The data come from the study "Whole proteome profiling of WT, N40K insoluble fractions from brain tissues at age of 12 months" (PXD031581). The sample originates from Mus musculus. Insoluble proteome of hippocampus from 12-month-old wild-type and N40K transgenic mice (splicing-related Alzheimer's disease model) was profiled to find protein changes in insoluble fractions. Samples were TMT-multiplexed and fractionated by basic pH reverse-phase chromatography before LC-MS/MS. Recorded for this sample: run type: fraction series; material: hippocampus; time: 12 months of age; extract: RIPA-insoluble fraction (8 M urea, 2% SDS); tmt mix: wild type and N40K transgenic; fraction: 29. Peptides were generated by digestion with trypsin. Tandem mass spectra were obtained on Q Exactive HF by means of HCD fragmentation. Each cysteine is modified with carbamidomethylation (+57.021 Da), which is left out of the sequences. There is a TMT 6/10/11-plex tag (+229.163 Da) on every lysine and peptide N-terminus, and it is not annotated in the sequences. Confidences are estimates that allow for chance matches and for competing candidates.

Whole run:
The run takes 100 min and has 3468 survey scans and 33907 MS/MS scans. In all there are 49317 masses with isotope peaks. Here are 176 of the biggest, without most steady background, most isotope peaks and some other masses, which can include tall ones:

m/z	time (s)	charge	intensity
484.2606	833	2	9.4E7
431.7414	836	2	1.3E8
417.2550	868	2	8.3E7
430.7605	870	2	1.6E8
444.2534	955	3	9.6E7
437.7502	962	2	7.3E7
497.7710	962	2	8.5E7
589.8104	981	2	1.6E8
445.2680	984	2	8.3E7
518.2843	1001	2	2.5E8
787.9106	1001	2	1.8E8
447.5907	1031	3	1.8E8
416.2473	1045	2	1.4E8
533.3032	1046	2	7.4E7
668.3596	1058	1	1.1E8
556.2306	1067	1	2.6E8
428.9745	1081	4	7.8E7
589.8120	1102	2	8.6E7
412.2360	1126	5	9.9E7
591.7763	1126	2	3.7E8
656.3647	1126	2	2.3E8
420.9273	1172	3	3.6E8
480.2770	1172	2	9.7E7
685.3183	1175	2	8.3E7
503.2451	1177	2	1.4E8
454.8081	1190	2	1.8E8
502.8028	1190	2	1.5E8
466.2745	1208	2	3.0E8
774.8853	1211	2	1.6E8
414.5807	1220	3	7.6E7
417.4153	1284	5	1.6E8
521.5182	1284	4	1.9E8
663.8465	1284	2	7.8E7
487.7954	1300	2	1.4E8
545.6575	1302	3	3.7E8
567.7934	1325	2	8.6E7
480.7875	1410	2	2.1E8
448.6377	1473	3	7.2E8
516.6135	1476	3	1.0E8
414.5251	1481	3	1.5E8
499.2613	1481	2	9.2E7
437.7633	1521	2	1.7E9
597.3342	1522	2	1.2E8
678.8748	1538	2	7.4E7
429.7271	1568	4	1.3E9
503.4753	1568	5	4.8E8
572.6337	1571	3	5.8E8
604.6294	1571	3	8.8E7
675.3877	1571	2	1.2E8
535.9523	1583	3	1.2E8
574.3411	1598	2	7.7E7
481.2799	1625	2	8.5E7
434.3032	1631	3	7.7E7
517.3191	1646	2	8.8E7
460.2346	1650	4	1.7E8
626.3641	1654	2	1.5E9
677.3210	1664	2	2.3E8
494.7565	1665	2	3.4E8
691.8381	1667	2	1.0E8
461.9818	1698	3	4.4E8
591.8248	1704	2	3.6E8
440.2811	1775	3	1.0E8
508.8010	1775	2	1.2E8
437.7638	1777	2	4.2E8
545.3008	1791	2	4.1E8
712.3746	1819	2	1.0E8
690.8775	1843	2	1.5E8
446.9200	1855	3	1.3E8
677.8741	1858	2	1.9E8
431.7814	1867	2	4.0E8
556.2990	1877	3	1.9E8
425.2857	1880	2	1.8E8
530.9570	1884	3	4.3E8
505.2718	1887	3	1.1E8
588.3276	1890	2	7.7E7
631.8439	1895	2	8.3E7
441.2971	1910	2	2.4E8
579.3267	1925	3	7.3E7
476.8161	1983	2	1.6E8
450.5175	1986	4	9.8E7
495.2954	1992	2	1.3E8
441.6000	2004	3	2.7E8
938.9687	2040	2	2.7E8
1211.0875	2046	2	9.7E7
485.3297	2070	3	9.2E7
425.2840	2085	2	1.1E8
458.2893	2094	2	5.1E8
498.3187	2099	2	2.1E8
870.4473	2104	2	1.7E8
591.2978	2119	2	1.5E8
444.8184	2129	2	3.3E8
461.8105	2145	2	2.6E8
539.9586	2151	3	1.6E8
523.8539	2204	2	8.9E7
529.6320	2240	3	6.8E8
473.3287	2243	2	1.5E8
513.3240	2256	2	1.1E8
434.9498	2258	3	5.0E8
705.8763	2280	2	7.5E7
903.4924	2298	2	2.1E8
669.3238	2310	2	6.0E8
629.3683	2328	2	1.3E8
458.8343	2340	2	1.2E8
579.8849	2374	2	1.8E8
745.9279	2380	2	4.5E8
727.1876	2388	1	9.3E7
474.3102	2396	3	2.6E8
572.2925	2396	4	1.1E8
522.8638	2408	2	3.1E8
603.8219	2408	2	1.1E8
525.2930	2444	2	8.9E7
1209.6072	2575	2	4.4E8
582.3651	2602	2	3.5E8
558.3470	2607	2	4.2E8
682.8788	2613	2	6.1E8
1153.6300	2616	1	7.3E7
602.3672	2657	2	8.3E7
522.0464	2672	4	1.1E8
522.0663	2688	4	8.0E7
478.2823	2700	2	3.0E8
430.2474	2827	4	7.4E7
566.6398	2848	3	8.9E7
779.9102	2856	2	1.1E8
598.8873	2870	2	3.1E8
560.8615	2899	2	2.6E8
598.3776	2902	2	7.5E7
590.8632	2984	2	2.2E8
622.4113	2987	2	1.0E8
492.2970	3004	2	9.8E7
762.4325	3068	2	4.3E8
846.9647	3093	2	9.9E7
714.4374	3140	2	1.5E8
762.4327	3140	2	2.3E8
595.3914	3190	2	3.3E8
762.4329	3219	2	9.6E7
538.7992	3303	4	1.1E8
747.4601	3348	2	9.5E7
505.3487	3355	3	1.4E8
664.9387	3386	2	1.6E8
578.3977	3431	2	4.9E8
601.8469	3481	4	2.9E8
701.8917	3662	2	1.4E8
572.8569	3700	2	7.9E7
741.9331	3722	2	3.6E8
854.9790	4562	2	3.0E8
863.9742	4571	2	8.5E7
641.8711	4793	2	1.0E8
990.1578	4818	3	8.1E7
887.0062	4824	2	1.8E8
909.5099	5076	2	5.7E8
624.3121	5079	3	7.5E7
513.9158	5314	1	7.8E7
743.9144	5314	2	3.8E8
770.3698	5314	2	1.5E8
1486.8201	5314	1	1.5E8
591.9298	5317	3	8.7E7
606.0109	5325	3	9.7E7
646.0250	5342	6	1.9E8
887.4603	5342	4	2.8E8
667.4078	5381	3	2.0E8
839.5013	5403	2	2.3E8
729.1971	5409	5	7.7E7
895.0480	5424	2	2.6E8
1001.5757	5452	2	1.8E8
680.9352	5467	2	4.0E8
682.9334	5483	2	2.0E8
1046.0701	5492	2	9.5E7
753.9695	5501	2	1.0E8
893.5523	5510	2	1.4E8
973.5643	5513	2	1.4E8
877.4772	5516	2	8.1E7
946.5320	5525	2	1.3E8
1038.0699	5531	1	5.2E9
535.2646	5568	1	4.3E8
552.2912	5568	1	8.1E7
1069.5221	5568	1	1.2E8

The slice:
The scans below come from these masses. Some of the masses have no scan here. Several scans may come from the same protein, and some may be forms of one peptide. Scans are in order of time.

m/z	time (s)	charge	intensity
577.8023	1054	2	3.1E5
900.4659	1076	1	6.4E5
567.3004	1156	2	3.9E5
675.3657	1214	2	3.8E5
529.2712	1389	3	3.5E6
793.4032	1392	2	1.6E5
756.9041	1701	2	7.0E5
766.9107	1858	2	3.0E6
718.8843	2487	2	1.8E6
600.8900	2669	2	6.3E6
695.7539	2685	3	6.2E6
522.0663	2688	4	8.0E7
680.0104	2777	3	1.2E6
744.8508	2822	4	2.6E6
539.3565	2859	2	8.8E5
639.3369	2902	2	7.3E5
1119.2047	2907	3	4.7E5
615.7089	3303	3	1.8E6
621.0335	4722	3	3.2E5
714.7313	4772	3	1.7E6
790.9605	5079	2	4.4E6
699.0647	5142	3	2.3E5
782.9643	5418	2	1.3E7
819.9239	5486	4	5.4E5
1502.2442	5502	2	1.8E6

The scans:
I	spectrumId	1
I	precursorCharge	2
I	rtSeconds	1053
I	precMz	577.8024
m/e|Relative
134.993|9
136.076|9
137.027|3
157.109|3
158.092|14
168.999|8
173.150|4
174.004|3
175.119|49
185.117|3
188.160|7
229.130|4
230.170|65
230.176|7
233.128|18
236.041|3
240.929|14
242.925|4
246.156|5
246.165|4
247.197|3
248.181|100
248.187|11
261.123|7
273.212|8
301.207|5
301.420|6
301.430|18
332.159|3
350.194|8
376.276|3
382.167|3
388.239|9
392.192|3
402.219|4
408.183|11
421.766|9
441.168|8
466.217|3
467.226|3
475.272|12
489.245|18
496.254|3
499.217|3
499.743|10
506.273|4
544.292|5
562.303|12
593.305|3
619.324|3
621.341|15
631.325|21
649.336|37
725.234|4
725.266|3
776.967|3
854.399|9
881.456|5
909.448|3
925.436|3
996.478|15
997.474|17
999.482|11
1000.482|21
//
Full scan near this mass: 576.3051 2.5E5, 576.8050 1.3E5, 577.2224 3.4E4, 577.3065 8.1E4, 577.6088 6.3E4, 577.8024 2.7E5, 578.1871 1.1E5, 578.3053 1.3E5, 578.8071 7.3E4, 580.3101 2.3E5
Ion assignments: {"175.119": "y1", "246.156": "y2", "506.273": "y4", "593.305": "y5", "854.399": "y8", "301.207": "b1", "388.239": "b2", "475.272": "b3", "562.303": "b4", "649.336": "b5", "909.448": "b7", "157.109": "y1-H2O", "158.092": "y1-NH3", "229.130": "y2-NH3", "392.192": "y3-NH3", "489.245": "y4-NH3", "332.159": "y6-NH3++", "544.292": "b4-H2O", "631.325": "b5-H2O", "273.212": "a1", "621.341": "a5", "881.456": "a7", "136.076": "Y immonium", "230.170": "intact tag"}
Candidate: ASSSSPYAR 0.99
Protein: Voltage-dependent calcium channel gamma-4 subunit (Cacng4, Q9JJV4)

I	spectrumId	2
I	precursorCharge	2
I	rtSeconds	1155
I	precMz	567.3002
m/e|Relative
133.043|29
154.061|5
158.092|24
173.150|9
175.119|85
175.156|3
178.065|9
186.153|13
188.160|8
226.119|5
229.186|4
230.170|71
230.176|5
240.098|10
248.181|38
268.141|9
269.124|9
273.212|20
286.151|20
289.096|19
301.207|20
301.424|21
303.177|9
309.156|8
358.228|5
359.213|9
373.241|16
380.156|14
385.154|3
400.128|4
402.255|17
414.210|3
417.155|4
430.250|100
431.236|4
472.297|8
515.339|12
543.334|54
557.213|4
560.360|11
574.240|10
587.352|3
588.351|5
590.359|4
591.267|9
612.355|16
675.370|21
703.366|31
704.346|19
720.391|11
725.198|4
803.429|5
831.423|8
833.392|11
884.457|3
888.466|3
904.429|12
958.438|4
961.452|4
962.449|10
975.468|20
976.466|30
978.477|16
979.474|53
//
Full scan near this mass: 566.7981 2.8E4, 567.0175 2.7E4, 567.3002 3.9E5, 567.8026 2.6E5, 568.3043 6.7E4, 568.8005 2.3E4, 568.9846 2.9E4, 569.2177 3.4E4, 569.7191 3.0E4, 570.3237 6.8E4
Ion assignments: {"175.119": "y1", "303.177": "y2", "431.236": "y3", "591.267": "y4", "704.346": "y5", "833.392": "y6", "301.207": "b1", "430.250": "b2", "543.334": "b3", "703.366": "b4", "831.423": "b5", "158.092": "y1-NH3", "286.151": "y2-NH3", "414.210": "y3-NH3", "574.240": "y4-NH3", "273.212": "a1", "402.255": "a2", "515.339": "a3", "675.370": "a4", "803.429": "a5", "289.096": "int CQ", "417.155": "int CQQ", "133.043": "C(cam) immonium", "230.170": "intact tag"}
Candidate: AELCQQR 0.99
Protein: Rho GTPase-activating protein 22 (Arhgap22, Q8BL80)

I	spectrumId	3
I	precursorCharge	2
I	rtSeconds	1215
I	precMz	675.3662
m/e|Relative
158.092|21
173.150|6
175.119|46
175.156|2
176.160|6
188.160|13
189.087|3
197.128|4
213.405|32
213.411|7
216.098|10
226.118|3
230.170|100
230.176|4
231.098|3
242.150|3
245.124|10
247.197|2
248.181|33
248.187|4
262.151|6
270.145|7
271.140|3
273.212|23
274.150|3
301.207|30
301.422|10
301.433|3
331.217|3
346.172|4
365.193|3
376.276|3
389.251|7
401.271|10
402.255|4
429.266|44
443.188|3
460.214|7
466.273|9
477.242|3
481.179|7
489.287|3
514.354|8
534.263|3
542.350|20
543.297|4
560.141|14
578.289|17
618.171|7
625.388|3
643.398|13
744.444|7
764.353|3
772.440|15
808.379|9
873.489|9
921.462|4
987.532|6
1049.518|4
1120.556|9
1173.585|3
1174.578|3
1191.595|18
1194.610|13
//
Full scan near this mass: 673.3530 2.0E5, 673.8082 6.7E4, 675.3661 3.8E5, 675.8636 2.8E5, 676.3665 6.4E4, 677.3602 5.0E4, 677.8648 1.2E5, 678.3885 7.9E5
Ion assignments: {"175.119": "y1", "262.151": "y2", "477.242": "y4", "578.289": "y5", "808.379": "y7", "921.462": "y8", "1049.518": "y9", "301.207": "b1", "429.266": "b2", "542.350": "b3", "643.398": "b4", "772.440": "b5", "873.489": "b6", "987.532": "b7", "158.092": "y1-NH3", "245.124": "y2-NH3", "346.172": "y3-NH3", "460.214": "y4-NH3", "625.388": "b4-H2O", "273.212": "a1", "401.271": "a2", "514.354": "a3", "744.444": "a5", "189.087": "int TS", "216.098": "int TN", "231.098": "int TE", "242.150": "int QI", "230.170": "intact tag"}
Candidate: AQITETNTSR 0.99
Protein: Cyclin-dependent kinase-like 5 (Cdkl5, Q3UTQ8)

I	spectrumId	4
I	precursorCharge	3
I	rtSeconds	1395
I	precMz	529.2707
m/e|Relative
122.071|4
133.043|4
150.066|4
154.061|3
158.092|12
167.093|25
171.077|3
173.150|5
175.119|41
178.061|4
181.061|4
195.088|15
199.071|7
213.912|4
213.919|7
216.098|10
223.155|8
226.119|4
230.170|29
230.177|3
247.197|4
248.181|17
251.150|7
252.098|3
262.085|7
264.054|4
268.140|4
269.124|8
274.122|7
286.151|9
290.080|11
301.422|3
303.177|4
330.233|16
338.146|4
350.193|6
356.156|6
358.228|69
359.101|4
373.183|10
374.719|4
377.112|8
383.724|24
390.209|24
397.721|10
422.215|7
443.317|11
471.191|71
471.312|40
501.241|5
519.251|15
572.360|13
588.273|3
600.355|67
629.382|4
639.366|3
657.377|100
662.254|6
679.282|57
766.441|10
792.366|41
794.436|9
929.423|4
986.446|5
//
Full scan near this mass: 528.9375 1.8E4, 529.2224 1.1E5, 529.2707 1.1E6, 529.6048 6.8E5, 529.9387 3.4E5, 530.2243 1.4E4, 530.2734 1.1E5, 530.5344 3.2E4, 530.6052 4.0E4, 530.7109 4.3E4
Ion assignments: {"175.119": "y1", "303.177": "y2", "390.209": "y3", "519.251": "y4", "679.282": "y5", "792.366": "y6", "929.423": "y7", "986.446": "y8", "358.228": "b1", "471.312": "b2", "600.355": "b3", "657.377": "b4", "794.436": "b5", "397.721": "b5++", "158.092": "y1-NH3", "286.151": "y2-NH3", "373.183": "y3-NH3", "501.241": "y4-H2O", "662.254": "y5-NH3", "639.366": "b4-H2O", "330.233": "a1", "443.317": "a2", "572.360": "a3", "629.382": "a4", "766.441": "a5", "167.093": "int GH-CO", "195.088": "int GH", "216.098": "int SQ", "223.155": "int HL-CO", "251.150": "int HL", "262.085": "int CE-CO", "274.122": "int LC", "290.080": "int CE", "359.101": "int CES-H2O", "377.112": "int CES", "133.043": "C(cam) immonium", "230.170": "intact tag"}
Candidate: QLEGHLCESQR 0.99
Protein: Ciliary rootlet coiled-coil protein 2 (Crocc2, F6XLV1)

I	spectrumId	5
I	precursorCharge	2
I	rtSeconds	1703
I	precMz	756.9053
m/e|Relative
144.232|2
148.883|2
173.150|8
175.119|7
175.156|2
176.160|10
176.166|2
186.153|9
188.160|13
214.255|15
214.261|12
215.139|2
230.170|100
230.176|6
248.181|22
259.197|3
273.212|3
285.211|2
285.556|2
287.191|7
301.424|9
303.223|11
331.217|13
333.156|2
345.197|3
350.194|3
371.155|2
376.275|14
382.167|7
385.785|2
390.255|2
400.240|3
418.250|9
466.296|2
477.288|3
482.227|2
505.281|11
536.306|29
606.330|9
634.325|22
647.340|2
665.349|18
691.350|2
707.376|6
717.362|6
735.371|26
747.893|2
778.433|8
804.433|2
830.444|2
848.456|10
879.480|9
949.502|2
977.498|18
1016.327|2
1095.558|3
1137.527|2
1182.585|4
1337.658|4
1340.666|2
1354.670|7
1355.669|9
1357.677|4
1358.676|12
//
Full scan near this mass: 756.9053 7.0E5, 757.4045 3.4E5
Ion assignments: {"376.275": "y1", "536.306": "y2", "665.349": "y3", "778.433": "y4", "879.480": "y5", "1095.558": "y7", "1182.585": "y8", "331.217": "b1", "418.250": "b2", "505.281": "b3", "634.325": "b4", "735.371": "b5", "848.456": "b6", "977.498": "b7", "1137.527": "b8", "647.340": "y3-H2O", "400.240": "b2-H2O", "717.362": "b5-H2O", "830.444": "b6-H2O", "303.223": "a1", "390.255": "a2", "477.288": "a3", "606.330": "a4", "707.376": "a5", "949.502": "a7", "747.893": "parent-H2O++", "215.139": "int TL", "230.170": "intact tag"}
Candidate: TSSETLECK 0.99
Protein: Nestin (Nes, Q6P5H2)

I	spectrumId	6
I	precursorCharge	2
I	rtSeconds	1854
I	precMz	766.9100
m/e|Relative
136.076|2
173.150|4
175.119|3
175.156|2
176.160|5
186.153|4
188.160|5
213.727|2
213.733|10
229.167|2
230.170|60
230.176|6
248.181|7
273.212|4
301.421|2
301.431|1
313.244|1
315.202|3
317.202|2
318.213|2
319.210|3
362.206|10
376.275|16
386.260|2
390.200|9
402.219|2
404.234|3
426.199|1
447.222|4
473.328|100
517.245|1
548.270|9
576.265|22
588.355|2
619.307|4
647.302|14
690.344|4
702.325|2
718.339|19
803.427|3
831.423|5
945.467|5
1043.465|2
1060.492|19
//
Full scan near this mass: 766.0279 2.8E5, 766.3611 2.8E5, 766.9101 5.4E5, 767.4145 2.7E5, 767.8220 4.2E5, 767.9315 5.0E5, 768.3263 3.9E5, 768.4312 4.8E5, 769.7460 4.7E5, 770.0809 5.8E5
Ion assignments: {"376.275": "y1", "473.328": "y2", "588.355": "y3", "390.200": "b1", "447.222": "b2", "576.265": "b3", "647.302": "b4", "718.339": "b5", "831.423": "b6", "945.467": "b7", "1060.492": "b8", "1043.465": "b8-NH3", "362.206": "a1", "548.270": "a3", "619.307": "a4", "690.344": "a5", "803.427": "a6", "230.170": "intact tag"}
Candidate: CGEAALNDPK 0.99
Protein: Cullin-1 (Cul1, Q9WTX6)

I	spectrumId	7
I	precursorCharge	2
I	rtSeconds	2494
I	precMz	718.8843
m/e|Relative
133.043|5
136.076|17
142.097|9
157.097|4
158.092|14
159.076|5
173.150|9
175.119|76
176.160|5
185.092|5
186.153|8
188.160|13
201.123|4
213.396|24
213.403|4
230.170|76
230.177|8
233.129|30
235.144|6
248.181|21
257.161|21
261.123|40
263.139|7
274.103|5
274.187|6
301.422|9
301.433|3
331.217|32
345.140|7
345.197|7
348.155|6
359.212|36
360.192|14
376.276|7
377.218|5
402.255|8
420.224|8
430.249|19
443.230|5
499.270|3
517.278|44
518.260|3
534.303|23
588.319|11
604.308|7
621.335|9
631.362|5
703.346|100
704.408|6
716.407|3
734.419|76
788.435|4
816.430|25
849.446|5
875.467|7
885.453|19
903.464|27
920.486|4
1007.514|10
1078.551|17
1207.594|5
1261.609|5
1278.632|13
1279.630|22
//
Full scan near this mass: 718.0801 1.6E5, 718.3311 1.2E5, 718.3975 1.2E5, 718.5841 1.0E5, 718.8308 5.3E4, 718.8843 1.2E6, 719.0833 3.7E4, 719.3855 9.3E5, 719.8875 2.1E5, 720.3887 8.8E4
Ion assignments: {"175.119": "y1", "274.187": "y2", "534.303": "y4", "621.335": "y5", "734.419": "y6", "849.446": "y7", "920.486": "y8", "1007.514": "y9", "1078.551": "y10", "359.212": "b1", "430.249": "b2", "517.278": "b3", "588.319": "b4", "703.346": "b5", "816.430": "b6", "903.464": "b7", "158.092": "y1-NH3", "257.161": "y2-NH3", "420.224": "y3-NH3", "604.308": "y5-NH3", "716.407": "y6-H2O", "499.270": "b3-H2O", "885.453": "b7-H2O", "331.217": "a1", "402.255": "a2", "788.435": "a6", "875.467": "a7", "157.097": "int SP-CO", "159.076": "int AS", "185.092": "int SP", "201.123": "int LS", "233.129": "int PY-CO", "235.144": "int YV-CO", "261.123": "int PY", "263.139": "int YV", "274.103": "int SAD", "345.140": "int ASAD", "348.155": "int SPY", "360.192": "int PYV", "136.076": "Y immonium", "230.170": "intact tag"}
Candidate: EASADLSPYVR 0.99
Protein: AP-3 complex subunit beta-1 (Ap3b1, Q9Z1T1)

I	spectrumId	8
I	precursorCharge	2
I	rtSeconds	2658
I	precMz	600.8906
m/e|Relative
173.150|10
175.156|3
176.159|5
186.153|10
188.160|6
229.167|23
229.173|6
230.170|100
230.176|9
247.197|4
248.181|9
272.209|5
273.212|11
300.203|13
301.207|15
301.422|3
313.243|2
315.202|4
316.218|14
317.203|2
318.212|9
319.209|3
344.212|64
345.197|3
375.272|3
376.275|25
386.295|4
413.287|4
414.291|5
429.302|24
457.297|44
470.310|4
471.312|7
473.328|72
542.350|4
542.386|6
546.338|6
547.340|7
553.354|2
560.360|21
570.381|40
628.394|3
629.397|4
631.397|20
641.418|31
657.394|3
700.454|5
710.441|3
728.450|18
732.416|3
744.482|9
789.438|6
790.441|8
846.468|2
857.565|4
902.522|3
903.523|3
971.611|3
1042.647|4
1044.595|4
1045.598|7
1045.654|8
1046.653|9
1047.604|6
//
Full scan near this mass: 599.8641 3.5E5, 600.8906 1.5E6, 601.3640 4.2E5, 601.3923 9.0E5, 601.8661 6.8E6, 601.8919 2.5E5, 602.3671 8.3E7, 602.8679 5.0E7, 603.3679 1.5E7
Ion assignments: {"376.275": "y1", "473.328": "y2", "560.360": "y3", "631.397": "y4", "744.482": "y5", "857.565": "y6", "344.212": "b1", "457.297": "b2", "570.381": "b3", "641.418": "b4", "728.450": "b5", "542.350": "y3-H2O", "553.354": "b3-NH3", "710.441": "b5-H2O", "316.218": "a1", "429.302": "a2", "542.386": "a3", "700.454": "a5", "230.170": "intact tag"}
Candidate: NLLASPK 0.99
Protein: Ciliary rootlet coiled-coil protein 2 (Crocc2, F6XLV1)

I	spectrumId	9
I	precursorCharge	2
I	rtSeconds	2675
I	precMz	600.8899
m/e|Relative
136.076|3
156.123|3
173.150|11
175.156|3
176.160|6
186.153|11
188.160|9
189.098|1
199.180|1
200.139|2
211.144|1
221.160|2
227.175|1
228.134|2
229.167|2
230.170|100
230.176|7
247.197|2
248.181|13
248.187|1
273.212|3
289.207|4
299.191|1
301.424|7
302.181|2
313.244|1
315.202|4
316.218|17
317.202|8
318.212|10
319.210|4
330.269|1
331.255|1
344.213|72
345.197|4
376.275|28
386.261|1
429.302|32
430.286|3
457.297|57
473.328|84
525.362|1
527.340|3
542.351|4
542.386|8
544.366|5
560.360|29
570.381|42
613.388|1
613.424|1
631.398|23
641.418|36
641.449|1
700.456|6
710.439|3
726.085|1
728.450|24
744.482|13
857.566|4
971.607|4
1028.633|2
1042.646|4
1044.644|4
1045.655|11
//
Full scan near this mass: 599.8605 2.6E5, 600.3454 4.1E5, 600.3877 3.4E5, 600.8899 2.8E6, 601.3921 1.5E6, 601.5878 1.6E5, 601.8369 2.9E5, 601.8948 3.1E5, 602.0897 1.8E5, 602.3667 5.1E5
Same precursor as scan 8 and at about the same time. The peaks in common include scan 8's b4, b5, y1, y2, y3, y4, y5 and y6.
Ion assignments: {"376.275": "y1", "473.328": "y2", "560.360": "y3", "631.398": "y4", "744.482": "y5", "857.566": "y6", "344.213": "b1", "457.297": "b2", "570.381": "b3", "641.418": "b4", "728.450": "b5", "542.351": "y3-H2O", "613.388": "y4-H2O", "710.439": "b5-H2O", "316.218": "a1", "429.302": "a2", "542.386": "a3", "613.424": "a4", "700.456": "a5", "199.180": "int LL-CO", "227.175": "int LL", "230.170": "intact tag"}
Candidate: NLLASPK 0.99
Protein: Ciliary rootlet coiled-coil protein 2 (Crocc2, F6XLV1)

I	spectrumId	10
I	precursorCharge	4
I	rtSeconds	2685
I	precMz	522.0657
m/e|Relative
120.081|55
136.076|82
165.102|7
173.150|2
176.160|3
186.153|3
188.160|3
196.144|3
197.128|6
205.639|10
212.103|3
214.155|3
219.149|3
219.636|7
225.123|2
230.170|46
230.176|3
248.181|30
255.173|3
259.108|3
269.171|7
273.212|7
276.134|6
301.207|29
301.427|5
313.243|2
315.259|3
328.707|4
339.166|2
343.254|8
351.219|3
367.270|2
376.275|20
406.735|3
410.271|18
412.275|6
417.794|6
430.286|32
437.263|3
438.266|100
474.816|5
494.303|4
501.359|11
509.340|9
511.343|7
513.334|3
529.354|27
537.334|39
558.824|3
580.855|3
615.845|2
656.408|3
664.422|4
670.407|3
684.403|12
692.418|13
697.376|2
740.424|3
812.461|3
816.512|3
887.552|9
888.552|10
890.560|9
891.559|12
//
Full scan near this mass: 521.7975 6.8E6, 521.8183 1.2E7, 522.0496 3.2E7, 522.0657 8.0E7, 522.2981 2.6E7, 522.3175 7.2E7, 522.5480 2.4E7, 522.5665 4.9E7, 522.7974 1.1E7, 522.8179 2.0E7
Ion assignments: {"376.275": "y1", "367.270": "y2++", "417.794": "y3++", "474.816": "y4++", "580.855": "y6++", "301.207": "b1", "438.266": "b2", "219.636": "b2++", "537.334": "b3", "269.171": "b3++", "684.403": "b4", "812.461": "b5", "406.735": "b5++", "692.418": "y8-H2O++", "273.212": "a1", "410.271": "a2", "509.340": "a3", "656.408": "a4", "212.103": "int PN", "276.134": "int FQ", "670.407": "int PNTK", "120.081": "F immonium", "230.170": "intact tag"}
Candidate: AHVFQIDPNTKK 0.99
Protein: Homer protein homolog 1 (Homer1, Q9Z2Y3)

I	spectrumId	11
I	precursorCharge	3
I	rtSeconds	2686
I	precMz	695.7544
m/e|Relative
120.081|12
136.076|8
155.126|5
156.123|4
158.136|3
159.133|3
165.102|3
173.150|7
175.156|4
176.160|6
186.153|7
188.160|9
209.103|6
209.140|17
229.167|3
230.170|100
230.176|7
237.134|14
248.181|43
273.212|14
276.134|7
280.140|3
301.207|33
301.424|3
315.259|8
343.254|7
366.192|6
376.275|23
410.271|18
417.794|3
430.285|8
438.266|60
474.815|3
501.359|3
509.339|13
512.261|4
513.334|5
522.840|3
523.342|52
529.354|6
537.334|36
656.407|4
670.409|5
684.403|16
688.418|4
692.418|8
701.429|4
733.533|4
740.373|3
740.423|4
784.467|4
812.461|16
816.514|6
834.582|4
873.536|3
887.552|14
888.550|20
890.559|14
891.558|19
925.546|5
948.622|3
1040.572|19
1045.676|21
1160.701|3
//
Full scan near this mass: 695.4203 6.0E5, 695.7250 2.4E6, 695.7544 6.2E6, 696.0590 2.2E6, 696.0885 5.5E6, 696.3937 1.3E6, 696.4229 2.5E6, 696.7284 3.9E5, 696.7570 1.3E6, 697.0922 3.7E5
Same neutral mass as scan 10, in a different charge state and at about the same time. Recurring here: scan 10's b1, b2, b3, b4, b5, y1, y3++ and y4++.
Ion assignments: {"376.275": "y1", "733.533": "y2", "834.582": "y3", "417.794": "y3++", "948.622": "y4", "474.815": "y4++", "1045.676": "y5", "523.342": "y5++", "1160.701": "y6", "701.429": "y8++", "301.207": "b1", "438.266": "b2", "537.334": "b3", "684.403": "b4", "812.461": "b5", "925.546": "b6", "1040.572": "b7", "692.418": "y8-H2O++", "273.212": "a1", "410.271": "a2", "509.339": "a3", "656.407": "a4", "784.467": "a5", "209.140": "int HV-CO", "237.134": "int HV", "276.134": "int FQ", "512.261": "int HVFQ", "670.409": "int PNTK", "120.081": "F immonium", "230.170": "intact tag"}
Candidate: AHVFQIDPNTKK 0.99
Protein: Homer protein homolog 1 (Homer1, Q9Z2Y3)

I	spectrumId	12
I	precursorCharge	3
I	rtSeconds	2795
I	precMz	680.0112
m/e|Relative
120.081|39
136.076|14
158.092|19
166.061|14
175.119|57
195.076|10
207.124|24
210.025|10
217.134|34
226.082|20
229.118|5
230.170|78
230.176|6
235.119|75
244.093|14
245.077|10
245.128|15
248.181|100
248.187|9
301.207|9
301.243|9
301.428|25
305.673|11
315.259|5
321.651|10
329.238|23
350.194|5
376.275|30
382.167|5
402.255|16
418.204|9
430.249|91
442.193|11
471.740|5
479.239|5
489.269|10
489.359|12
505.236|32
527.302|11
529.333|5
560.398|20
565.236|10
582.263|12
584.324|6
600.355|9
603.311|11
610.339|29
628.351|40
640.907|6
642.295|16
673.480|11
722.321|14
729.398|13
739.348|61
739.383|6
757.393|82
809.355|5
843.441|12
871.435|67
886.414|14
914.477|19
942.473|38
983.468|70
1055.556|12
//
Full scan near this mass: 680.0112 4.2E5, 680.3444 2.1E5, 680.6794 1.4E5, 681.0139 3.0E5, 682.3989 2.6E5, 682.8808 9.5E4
Ion assignments: {"175.119": "y1", "418.204": "y4", "505.236": "y5", "642.295": "y6", "321.651": "y6++", "739.348": "y7", "886.414": "y8", "983.468": "y9", "301.207": "b1", "430.249": "b2", "527.302": "b3", "628.351": "b4", "757.393": "b5", "871.435": "b6", "942.473": "b7", "1055.556": "b8", "158.092": "y1-NH3", "722.321": "y7-NH3", "610.339": "b4-H2O", "739.383": "b5-H2O", "402.255": "a2", "600.355": "a4", "729.398": "a5", "843.441": "a6", "914.477": "a7", "207.124": "int PH-CO", "217.134": "int PF-CO", "235.119": "int PH", "244.093": "int Q[Deamidated]N", "245.128": "int PF", "442.193": "int PTQ[Deamidated]N", "479.239": "int PFPH", "565.236": "int PHSAGD", "120.081": "F immonium", "230.170": "intact tag"}
Candidate: AEPTQ[Deamidated]NALPFPHSAGDR 0.95
Protein: Homer protein homolog 1 (Homer1, Q9Z2Y3)

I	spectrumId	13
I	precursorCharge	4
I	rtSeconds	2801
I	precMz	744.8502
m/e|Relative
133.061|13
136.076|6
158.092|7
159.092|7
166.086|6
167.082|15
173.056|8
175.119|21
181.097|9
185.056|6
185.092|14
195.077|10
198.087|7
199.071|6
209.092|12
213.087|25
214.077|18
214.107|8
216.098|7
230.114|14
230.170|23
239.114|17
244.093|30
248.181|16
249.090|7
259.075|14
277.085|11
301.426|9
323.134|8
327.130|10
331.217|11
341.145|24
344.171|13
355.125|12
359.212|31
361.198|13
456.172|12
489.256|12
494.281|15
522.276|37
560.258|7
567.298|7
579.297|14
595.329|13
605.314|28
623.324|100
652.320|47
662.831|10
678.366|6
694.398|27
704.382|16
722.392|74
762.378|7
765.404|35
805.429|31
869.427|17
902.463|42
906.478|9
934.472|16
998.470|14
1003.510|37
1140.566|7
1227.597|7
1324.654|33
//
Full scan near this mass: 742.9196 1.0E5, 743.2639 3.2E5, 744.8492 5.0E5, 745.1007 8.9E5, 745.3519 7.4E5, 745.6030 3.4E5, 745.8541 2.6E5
Ion assignments: {"175.119": "y1", "361.198": "y2", "489.256": "y3", "652.320": "y4", "765.404": "y5", "902.463": "y6", "1003.510": "y7", "1140.566": "y8", "1227.597": "y9", "1324.654": "y10", "662.831": "y10++", "762.378": "y13++", "359.212": "b1", "522.276": "b2", "623.324": "b3", "722.392": "b4", "869.427": "b5", "998.470": "b6", "158.092": "y1-NH3", "344.171": "y2-NH3", "605.314": "b3-H2O", "704.382": "b4-H2O", "805.429": "b5-CH4SO", "934.472": "b6-CH4SO", "331.217": "a1", "494.281": "a2", "595.329": "a3", "694.398": "a4", "167.082": "int PS-H2O", "173.056": "int DG", "185.092": "int PS", "213.087": "int PD", "216.098": "int DQ-CO", "239.114": "int HT", "244.093": "int DQ", "249.090": "int M[Oxidation]E-CO", "259.075": "int M[Oxidation]E-H2O", "277.085": "int M[Oxidation]E", "341.145": "int PDQ", "456.172": "int PDQD", "560.258": "int PSHTH", "136.076": "Y immonium", "159.092": "W immonium", "230.170": "intact tag"}
Candidate: EYTVM[Oxidation]EPDQDGAAPSHTHIYQWR 0.99
Protein: Nidogen-1 (Nid1, P10493)

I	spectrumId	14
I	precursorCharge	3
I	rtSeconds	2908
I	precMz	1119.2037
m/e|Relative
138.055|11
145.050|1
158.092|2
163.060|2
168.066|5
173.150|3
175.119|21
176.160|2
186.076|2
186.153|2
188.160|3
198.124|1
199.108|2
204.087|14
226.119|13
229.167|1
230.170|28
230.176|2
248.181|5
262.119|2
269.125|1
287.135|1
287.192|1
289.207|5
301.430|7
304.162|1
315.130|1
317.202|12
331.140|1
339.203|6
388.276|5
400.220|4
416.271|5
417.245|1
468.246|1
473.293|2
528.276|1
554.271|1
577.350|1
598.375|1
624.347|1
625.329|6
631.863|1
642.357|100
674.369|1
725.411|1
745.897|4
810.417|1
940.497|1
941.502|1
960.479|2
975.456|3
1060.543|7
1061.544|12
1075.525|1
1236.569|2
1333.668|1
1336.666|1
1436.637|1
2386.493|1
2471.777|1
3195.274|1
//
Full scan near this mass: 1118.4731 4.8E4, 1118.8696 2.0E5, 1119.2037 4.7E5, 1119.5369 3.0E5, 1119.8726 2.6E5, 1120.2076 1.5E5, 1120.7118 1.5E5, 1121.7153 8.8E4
Ion assignments: {"175.119": "y1", "304.162": "y2", "417.245": "y3", "642.357": "y5", "975.456": "y8", "1236.569": "y10", "1436.637": "y12", "317.202": "b1", "416.271": "b2", "473.293": "b3", "674.369": "b5", "745.897": "b10++", "810.417": "b11++", "960.479": "b14++", "158.092": "y1-NH3", "287.135": "y2-NH3", "400.220": "y3-NH3", "528.276": "y4-NH3", "624.347": "y5-H2O", "625.329": "y5-NH3", "289.207": "a1", "388.276": "a2", "198.124": "int PQ-CO", "226.119": "int PQ", "262.119": "int NF", "315.130": "int AEN", "339.203": "int PQL", "468.246": "int PQLE", "230.170": "intact tag"}
Candidate: SVGSNKTENDEN[Deamidated]GQAENFSMDPQLER 0.45 or SVGSNKTENDENGQAENFSMDPQLER at M+1 0.40
Protein: Dynamin-3 (Dnm3, Q8BZ98)

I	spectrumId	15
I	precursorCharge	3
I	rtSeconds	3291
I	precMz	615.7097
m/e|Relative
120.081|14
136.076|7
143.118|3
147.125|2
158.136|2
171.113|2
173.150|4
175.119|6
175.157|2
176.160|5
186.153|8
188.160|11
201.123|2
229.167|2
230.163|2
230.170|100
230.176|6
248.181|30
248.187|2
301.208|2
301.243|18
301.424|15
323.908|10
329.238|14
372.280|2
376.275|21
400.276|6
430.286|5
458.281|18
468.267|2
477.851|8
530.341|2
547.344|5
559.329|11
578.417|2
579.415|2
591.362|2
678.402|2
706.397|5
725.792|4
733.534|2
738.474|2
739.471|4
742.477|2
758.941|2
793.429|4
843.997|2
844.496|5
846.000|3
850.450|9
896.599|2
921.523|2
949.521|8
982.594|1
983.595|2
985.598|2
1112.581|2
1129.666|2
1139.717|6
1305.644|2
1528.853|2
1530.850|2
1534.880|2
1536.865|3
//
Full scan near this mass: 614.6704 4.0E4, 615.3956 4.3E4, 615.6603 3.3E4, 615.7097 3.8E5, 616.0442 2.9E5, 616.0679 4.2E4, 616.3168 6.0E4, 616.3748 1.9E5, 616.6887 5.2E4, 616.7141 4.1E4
Ion assignments: {"376.275": "y1", "733.534": "y2", "896.599": "y3", "1139.717": "y6", "758.941": "y9++", "329.238": "b1", "458.281": "b2", "559.329": "b3", "706.397": "b4", "793.429": "b5", "850.450": "b6", "949.521": "b7", "1112.581": "b8", "301.243": "a1", "430.286": "a2", "678.402": "a4", "921.523": "a7", "120.081": "F immonium", "136.076": "Y immonium", "230.170": "intact tag"}
Candidate: VETFSGVYKK 0.99
Protein: Small ribosomal subunit protein eS7 (Rps7, P62082)

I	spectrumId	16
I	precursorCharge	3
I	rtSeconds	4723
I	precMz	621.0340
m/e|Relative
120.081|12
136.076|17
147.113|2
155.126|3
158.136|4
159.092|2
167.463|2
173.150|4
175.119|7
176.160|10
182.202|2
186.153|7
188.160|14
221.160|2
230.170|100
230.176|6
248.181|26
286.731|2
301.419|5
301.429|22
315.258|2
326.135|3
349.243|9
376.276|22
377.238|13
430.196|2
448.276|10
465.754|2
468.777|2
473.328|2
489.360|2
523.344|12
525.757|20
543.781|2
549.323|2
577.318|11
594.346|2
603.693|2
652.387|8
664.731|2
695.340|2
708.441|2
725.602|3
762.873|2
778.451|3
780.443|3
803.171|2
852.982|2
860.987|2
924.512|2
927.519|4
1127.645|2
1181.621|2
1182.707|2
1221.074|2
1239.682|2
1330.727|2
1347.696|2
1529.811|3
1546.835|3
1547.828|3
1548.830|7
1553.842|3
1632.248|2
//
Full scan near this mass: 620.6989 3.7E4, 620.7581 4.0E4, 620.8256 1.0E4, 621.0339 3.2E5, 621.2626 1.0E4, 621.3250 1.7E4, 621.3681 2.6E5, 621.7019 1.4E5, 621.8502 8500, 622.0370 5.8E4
Ion assignments: {"376.276": "y1", "523.344": "y2", "652.387": "y3", "780.443": "y4", "927.519": "y5", "377.238": "b1", "448.276": "b2", "577.318": "b3", "349.243": "a1", "549.323": "a3", "120.081": "F immonium", "230.170": "intact tag"}
Candidate: FAEKFQEFK 0.99
Protein: Homer protein homolog 1 (Homer1, Q9Z2Y3)

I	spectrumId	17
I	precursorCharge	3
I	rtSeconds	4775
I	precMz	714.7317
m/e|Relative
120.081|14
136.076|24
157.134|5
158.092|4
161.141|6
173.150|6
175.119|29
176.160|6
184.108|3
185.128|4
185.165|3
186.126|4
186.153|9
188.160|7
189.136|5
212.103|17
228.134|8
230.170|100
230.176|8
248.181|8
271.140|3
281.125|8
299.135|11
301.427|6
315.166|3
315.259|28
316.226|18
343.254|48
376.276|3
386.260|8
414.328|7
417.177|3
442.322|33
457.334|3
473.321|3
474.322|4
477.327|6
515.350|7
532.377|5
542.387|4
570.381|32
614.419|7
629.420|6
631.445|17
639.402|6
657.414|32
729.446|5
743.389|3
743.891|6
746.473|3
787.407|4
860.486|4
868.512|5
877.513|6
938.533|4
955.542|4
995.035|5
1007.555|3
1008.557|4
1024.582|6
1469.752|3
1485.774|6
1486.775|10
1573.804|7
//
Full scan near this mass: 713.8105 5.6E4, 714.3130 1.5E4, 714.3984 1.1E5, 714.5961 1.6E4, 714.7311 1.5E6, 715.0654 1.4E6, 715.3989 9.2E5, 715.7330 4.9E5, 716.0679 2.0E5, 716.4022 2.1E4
Ion assignments: {"376.276": "y1", "570.381": "y3", "657.414": "y4", "343.254": "b1", "1485.774": "b12", "639.402": "y4-H2O", "315.259": "a1", "315.166": "int NLS", "230.170": "intact tag", "1486.775": "b12 M+1"}
Candidate: INDNLSTVNEGVSPPK 0.50
Protein: Suppression of tumorigenicity 7 (St7, D6RHR0), if the peptide is right

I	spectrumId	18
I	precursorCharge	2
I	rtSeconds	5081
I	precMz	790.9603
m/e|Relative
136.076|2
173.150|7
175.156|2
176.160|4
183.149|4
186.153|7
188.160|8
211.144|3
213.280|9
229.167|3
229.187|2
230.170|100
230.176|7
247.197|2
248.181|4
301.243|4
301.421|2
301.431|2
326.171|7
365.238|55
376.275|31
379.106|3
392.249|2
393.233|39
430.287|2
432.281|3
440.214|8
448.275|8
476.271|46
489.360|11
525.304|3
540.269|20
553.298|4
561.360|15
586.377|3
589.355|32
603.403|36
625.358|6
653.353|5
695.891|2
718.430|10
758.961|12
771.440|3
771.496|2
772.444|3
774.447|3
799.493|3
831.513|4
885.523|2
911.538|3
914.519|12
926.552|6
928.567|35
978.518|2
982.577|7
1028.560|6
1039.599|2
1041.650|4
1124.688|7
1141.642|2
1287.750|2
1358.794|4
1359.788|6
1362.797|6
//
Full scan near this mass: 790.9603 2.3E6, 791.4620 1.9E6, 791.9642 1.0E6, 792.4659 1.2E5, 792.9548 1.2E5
Ion assignments: {"376.275": "y1", "489.360": "y2", "603.403": "y3", "718.430": "y4", "831.513": "y5", "928.567": "y6", "1041.650": "y7", "393.233": "b1", "540.269": "b2", "653.353": "b3", "978.518": "b6", "586.377": "y3-NH3", "911.538": "y6-NH3", "1124.688": "y8-CH4SO", "476.271": "b2-CH4SO", "589.355": "b3-CH4SO", "799.493": "b5-CH4SO", "914.519": "b6-CH4SO", "1028.560": "b7-CH4SO", "1141.642": "b8-CH4SO", "365.238": "a1", "625.358": "a3", "758.961": "parent-CH4SO++", "183.149": "int LP-CO", "211.144": "int LP", "326.171": "int PLD", "440.214": "int PLDN", "553.298": "int PLDNL", "136.076": "Y immonium", "230.170": "intact tag"}
Candidate: YM[Oxidation]LPLDNLK 0.99
Protein: Dynamin-3 (Dnm3, Q8BZ98) (or a close relative)

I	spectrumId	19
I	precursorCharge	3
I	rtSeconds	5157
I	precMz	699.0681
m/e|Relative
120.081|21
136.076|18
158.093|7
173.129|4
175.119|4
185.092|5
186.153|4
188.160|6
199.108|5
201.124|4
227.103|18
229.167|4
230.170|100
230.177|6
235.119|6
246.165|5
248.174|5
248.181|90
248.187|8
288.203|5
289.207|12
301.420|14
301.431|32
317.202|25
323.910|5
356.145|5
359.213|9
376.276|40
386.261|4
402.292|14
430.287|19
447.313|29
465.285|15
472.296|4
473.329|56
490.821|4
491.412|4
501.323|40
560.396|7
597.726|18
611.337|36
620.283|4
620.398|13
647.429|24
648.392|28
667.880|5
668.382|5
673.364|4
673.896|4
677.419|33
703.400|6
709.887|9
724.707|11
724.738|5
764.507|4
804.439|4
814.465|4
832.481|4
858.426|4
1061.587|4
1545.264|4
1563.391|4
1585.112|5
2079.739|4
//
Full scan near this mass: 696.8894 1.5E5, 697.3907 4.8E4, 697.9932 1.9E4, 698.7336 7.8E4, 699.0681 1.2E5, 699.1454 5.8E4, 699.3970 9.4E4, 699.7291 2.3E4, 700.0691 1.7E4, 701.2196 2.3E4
Ion assignments: {"376.276": "y1", "473.329": "y2", "620.398": "y3", "677.419": "y4", "317.202": "b1", "430.287": "b2", "501.323": "b3", "648.392": "b4", "832.481": "b6", "814.465": "b6-H2O", "289.207": "a1", "402.292": "a2", "120.081": "F immonium", "230.170": "intact tag"}
Candidate: SIAFPSIGSGRN[Deamidated]GFPK at M+1 0.80 or SIAFPSIGSGRNGFPK at M+2 0.10
Protein: Core histone macro-H2A.1 (Macroh2a1, Q9QZQ8)

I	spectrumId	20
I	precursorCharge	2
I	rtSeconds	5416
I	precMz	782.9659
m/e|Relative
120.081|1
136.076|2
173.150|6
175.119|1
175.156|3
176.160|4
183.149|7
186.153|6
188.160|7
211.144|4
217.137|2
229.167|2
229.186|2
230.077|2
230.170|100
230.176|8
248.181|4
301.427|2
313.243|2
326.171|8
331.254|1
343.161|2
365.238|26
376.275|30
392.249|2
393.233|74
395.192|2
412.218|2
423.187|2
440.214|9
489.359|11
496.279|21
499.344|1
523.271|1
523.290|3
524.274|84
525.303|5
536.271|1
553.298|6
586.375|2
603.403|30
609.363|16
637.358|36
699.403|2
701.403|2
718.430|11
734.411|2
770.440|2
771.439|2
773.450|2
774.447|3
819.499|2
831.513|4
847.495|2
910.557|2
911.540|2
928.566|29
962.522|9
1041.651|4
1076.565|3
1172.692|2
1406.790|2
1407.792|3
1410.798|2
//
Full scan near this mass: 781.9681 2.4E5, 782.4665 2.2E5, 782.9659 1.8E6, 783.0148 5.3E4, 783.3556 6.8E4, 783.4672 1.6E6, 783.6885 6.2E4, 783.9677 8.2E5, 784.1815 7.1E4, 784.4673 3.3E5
Compared with scan 18, the neutral mass is about 15.99 Da lighter. The peaks in common include that scan's b1, y1, y2, y3, y4, y5, y6 and y7. Shifted by that mass: scan 18's b2 to 524.274, b3 to 637.358, b6 to 962.522.
Ion assignments: {"376.275": "y1", "489.359": "y2", "603.403": "y3", "718.430": "y4", "831.513": "y5", "928.566": "y6", "1041.651": "y7", "1172.692": "y8", "393.233": "b1", "524.274": "b2", "637.358": "b3", "734.411": "b4", "847.495": "b5", "962.522": "b6", "1076.565": "b7", "586.375": "y3-NH3", "701.403": "y4-NH3", "910.557": "y6-H2O", "911.540": "y6-NH3", "365.238": "a1", "496.279": "a2", "609.363": "a3", "819.499": "a5", "774.447": "parent-NH3++", "183.149": "int LP-CO", "211.144": "int LP", "230.077": "int DN", "326.171": "int PLD", "343.161": "int LDN", "440.214": "int PLDN", "553.298": "int PLDNL", "136.076": "Y immonium", "230.170": "intact tag"}
Candidate: YMLPLDNLK 0.99
Protein: Dynamin-3 (Dnm3, Q8BZ98) (or a close relative)

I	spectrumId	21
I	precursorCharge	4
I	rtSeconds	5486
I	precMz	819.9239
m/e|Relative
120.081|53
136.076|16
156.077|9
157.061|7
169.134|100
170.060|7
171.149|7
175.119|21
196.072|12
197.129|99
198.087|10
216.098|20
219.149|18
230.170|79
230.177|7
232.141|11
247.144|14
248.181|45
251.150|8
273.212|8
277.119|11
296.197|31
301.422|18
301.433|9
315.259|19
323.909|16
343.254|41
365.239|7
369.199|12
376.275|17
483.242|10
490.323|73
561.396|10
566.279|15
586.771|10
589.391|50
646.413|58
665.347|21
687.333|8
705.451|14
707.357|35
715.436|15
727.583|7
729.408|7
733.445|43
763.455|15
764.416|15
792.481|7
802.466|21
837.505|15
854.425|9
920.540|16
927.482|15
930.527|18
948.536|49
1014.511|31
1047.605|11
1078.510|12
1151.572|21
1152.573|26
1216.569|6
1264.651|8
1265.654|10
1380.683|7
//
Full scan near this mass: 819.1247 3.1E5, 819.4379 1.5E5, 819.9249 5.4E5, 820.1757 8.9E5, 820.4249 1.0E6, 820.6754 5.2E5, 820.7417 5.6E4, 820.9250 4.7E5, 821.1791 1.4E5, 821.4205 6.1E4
Ion assignments: {"175.119": "y1", "232.141": "y2", "369.199": "y3", "483.242": "y4", "1078.510": "y9", "343.254": "b1", "490.323": "b2", "589.391": "b3", "646.413": "b4", "733.445": "b5", "948.536": "b7", "1047.605": "b8", "566.279": "y5-CH4SO", "665.347": "y6-CH4SO", "764.416": "y7-CH4SO", "927.482": "y8-CH4SO", "1014.511": "y9-CH4SO", "1151.572": "y10-CH4SO", "1264.651": "y11-CH4SO", "715.436": "b5-H2O", "802.466": "b6-H2O", "930.527": "b7-H2O", "1265.654": "b21-H2O++", "315.259": "a1", "561.396": "a3", "705.451": "a5", "920.540": "a7", "296.197": "int VPV", "120.081": "F immonium", "136.076": "Y immonium", "230.170": "intact tag", "1152.573": "y10-CH4SO M+1"}
Candidate: IFVGSSQVPVVFENTDLHSYVVM[Oxidation]NHGR 0.90
Protein: Nidogen-1 (Nid1, P10493)

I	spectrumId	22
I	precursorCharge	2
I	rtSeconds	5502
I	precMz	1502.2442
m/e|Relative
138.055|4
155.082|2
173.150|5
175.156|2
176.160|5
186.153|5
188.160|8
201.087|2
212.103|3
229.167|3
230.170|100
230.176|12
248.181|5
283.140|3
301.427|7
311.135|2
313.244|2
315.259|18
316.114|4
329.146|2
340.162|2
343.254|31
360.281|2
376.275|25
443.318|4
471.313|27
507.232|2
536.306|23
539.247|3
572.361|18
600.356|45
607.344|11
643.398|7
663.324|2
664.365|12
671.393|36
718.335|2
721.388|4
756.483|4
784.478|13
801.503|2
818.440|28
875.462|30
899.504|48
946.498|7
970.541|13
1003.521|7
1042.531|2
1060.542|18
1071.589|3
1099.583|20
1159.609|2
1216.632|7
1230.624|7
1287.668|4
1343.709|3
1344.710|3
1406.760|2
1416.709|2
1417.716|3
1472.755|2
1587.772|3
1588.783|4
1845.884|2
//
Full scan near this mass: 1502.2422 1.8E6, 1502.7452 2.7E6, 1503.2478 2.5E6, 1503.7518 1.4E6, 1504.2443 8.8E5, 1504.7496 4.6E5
Ion assignments: {"376.275": "y1", "536.306": "y2", "607.344": "y3", "664.365": "y4", "721.388": "y5", "818.440": "y6", "875.462": "y7", "946.498": "y8", "1003.521": "y9", "1060.542": "y10", "1159.609": "y11", "1216.632": "y12", "1287.668": "y13", "1416.709": "y14", "343.254": "b1", "471.313": "b2", "600.356": "b3", "671.393": "b4", "784.478": "b5", "899.504": "b6", "970.541": "b7", "1099.583": "b8", "1230.624": "b9", "1343.709": "b10", "1472.755": "b11", "1587.772": "b12", "315.259": "a1", "443.318": "a2", "572.361": "a3", "643.398": "a4", "756.483": "a5", "1071.589": "a8", "155.082": "int GP", "201.087": "int EA", "212.103": "int GPG", "283.140": "int GAGP", "311.135": "int QEA-H2O", "316.114": "int DAE", "329.146": "int QEA", "230.170": "intact tag", "1344.710": "b10 M+1", "1417.716": "y14 M+1", "1588.783": "b12 M+1"}
Candidate: LQEALDAEMLEDEAGVGGAGPGGACK 0.99
Protein: Heterogeneous nuclear ribonucleoprotein U-like protein 2 (Hnrnpul2, Q00PI9)

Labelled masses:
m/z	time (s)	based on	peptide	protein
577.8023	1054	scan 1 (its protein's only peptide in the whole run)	ASSSSPYAR	Cacng4 (rests on one peptide)
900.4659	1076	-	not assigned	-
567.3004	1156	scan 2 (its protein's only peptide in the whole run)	AELCQQR	Arhgap22 (rests on one peptide)
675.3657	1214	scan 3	AQITETNTSR	Cdkl5
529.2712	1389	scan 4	QLEGHLCESQR	Crocc2
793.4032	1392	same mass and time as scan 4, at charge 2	QLEGHLCESQR	Crocc2
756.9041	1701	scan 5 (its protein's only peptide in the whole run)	TSSETLECK	Nes (rests on one peptide)
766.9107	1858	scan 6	CGEAALNDPK	Cul1
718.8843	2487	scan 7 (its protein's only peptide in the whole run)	EASADLSPYVR	Ap3b1 (rests on one peptide)
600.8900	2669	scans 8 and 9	NLLASPK	Crocc2
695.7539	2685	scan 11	AHVFQIDPNTKK	Homer1
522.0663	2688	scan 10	AHVFQIDPNTKK	Homer1
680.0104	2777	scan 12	AEPTQ[Deamidated]NALPFPHSAGDR	Homer1
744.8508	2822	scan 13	EYTVM[Oxidation]EPDQDGAAPSHTHIYQWR	Nid1
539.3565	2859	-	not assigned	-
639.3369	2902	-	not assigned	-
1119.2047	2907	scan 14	SVGSNKTENDEN[Deamidated]GQAENFSMDPQLER (uncertain)	Dnm3
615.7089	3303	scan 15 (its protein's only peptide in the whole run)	VETFSGVYKK	Rps7 (rests on one peptide)
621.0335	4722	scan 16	FAEKFQEFK	Homer1
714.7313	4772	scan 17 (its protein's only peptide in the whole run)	INDNLSTVNEGVSPPK (uncertain)	St7, if the peptide is right (rests on one peptide)
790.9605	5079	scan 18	YM[Oxidation]LPLDNLK	Dnm3 (or a close relative)
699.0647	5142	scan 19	SIAFPSIGSGRN[Deamidated]GFPK at M+1 (uncertain)	Macroh2a1
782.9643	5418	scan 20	YMLPLDNLK	Dnm3 (or a close relative)
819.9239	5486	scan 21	IFVGSSQVPVVFENTDLHSYVVM[Oxidation]NHGR	Nid1
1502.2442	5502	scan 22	LQEALDAEMLEDEAGVGGAGPGGACK	Hnrnpul2

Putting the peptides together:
- Scans 4, 8 and 9: 2 peptides of Ciliary rootlet coiled-coil protein 2 (Crocc2, F6XLV1). These scans cover residues 1255-1265 and 1339-1345 of its 1638 residues.
- Scans 10, 11, 12 and 16: 3 peptides of Homer protein homolog 1 (Homer1, Q9Z2Y3). These scans cover residues 11-22, 99-107 and 164-180 of its 366 residues.
- Scans 13 and 21: 2 peptides of Nidogen-1 (Nid1, P10493). These scans cover residues 440-466 and 586-608 of its 1245 residues.
- Scans 14, 18 and 20: 2 peptides of Dynamin-3 (Dnm3, Q8BZ98). These scans cover residues 559-567 and 626-651 of its 863 residues. 1 of the peptides could also come from a close relative.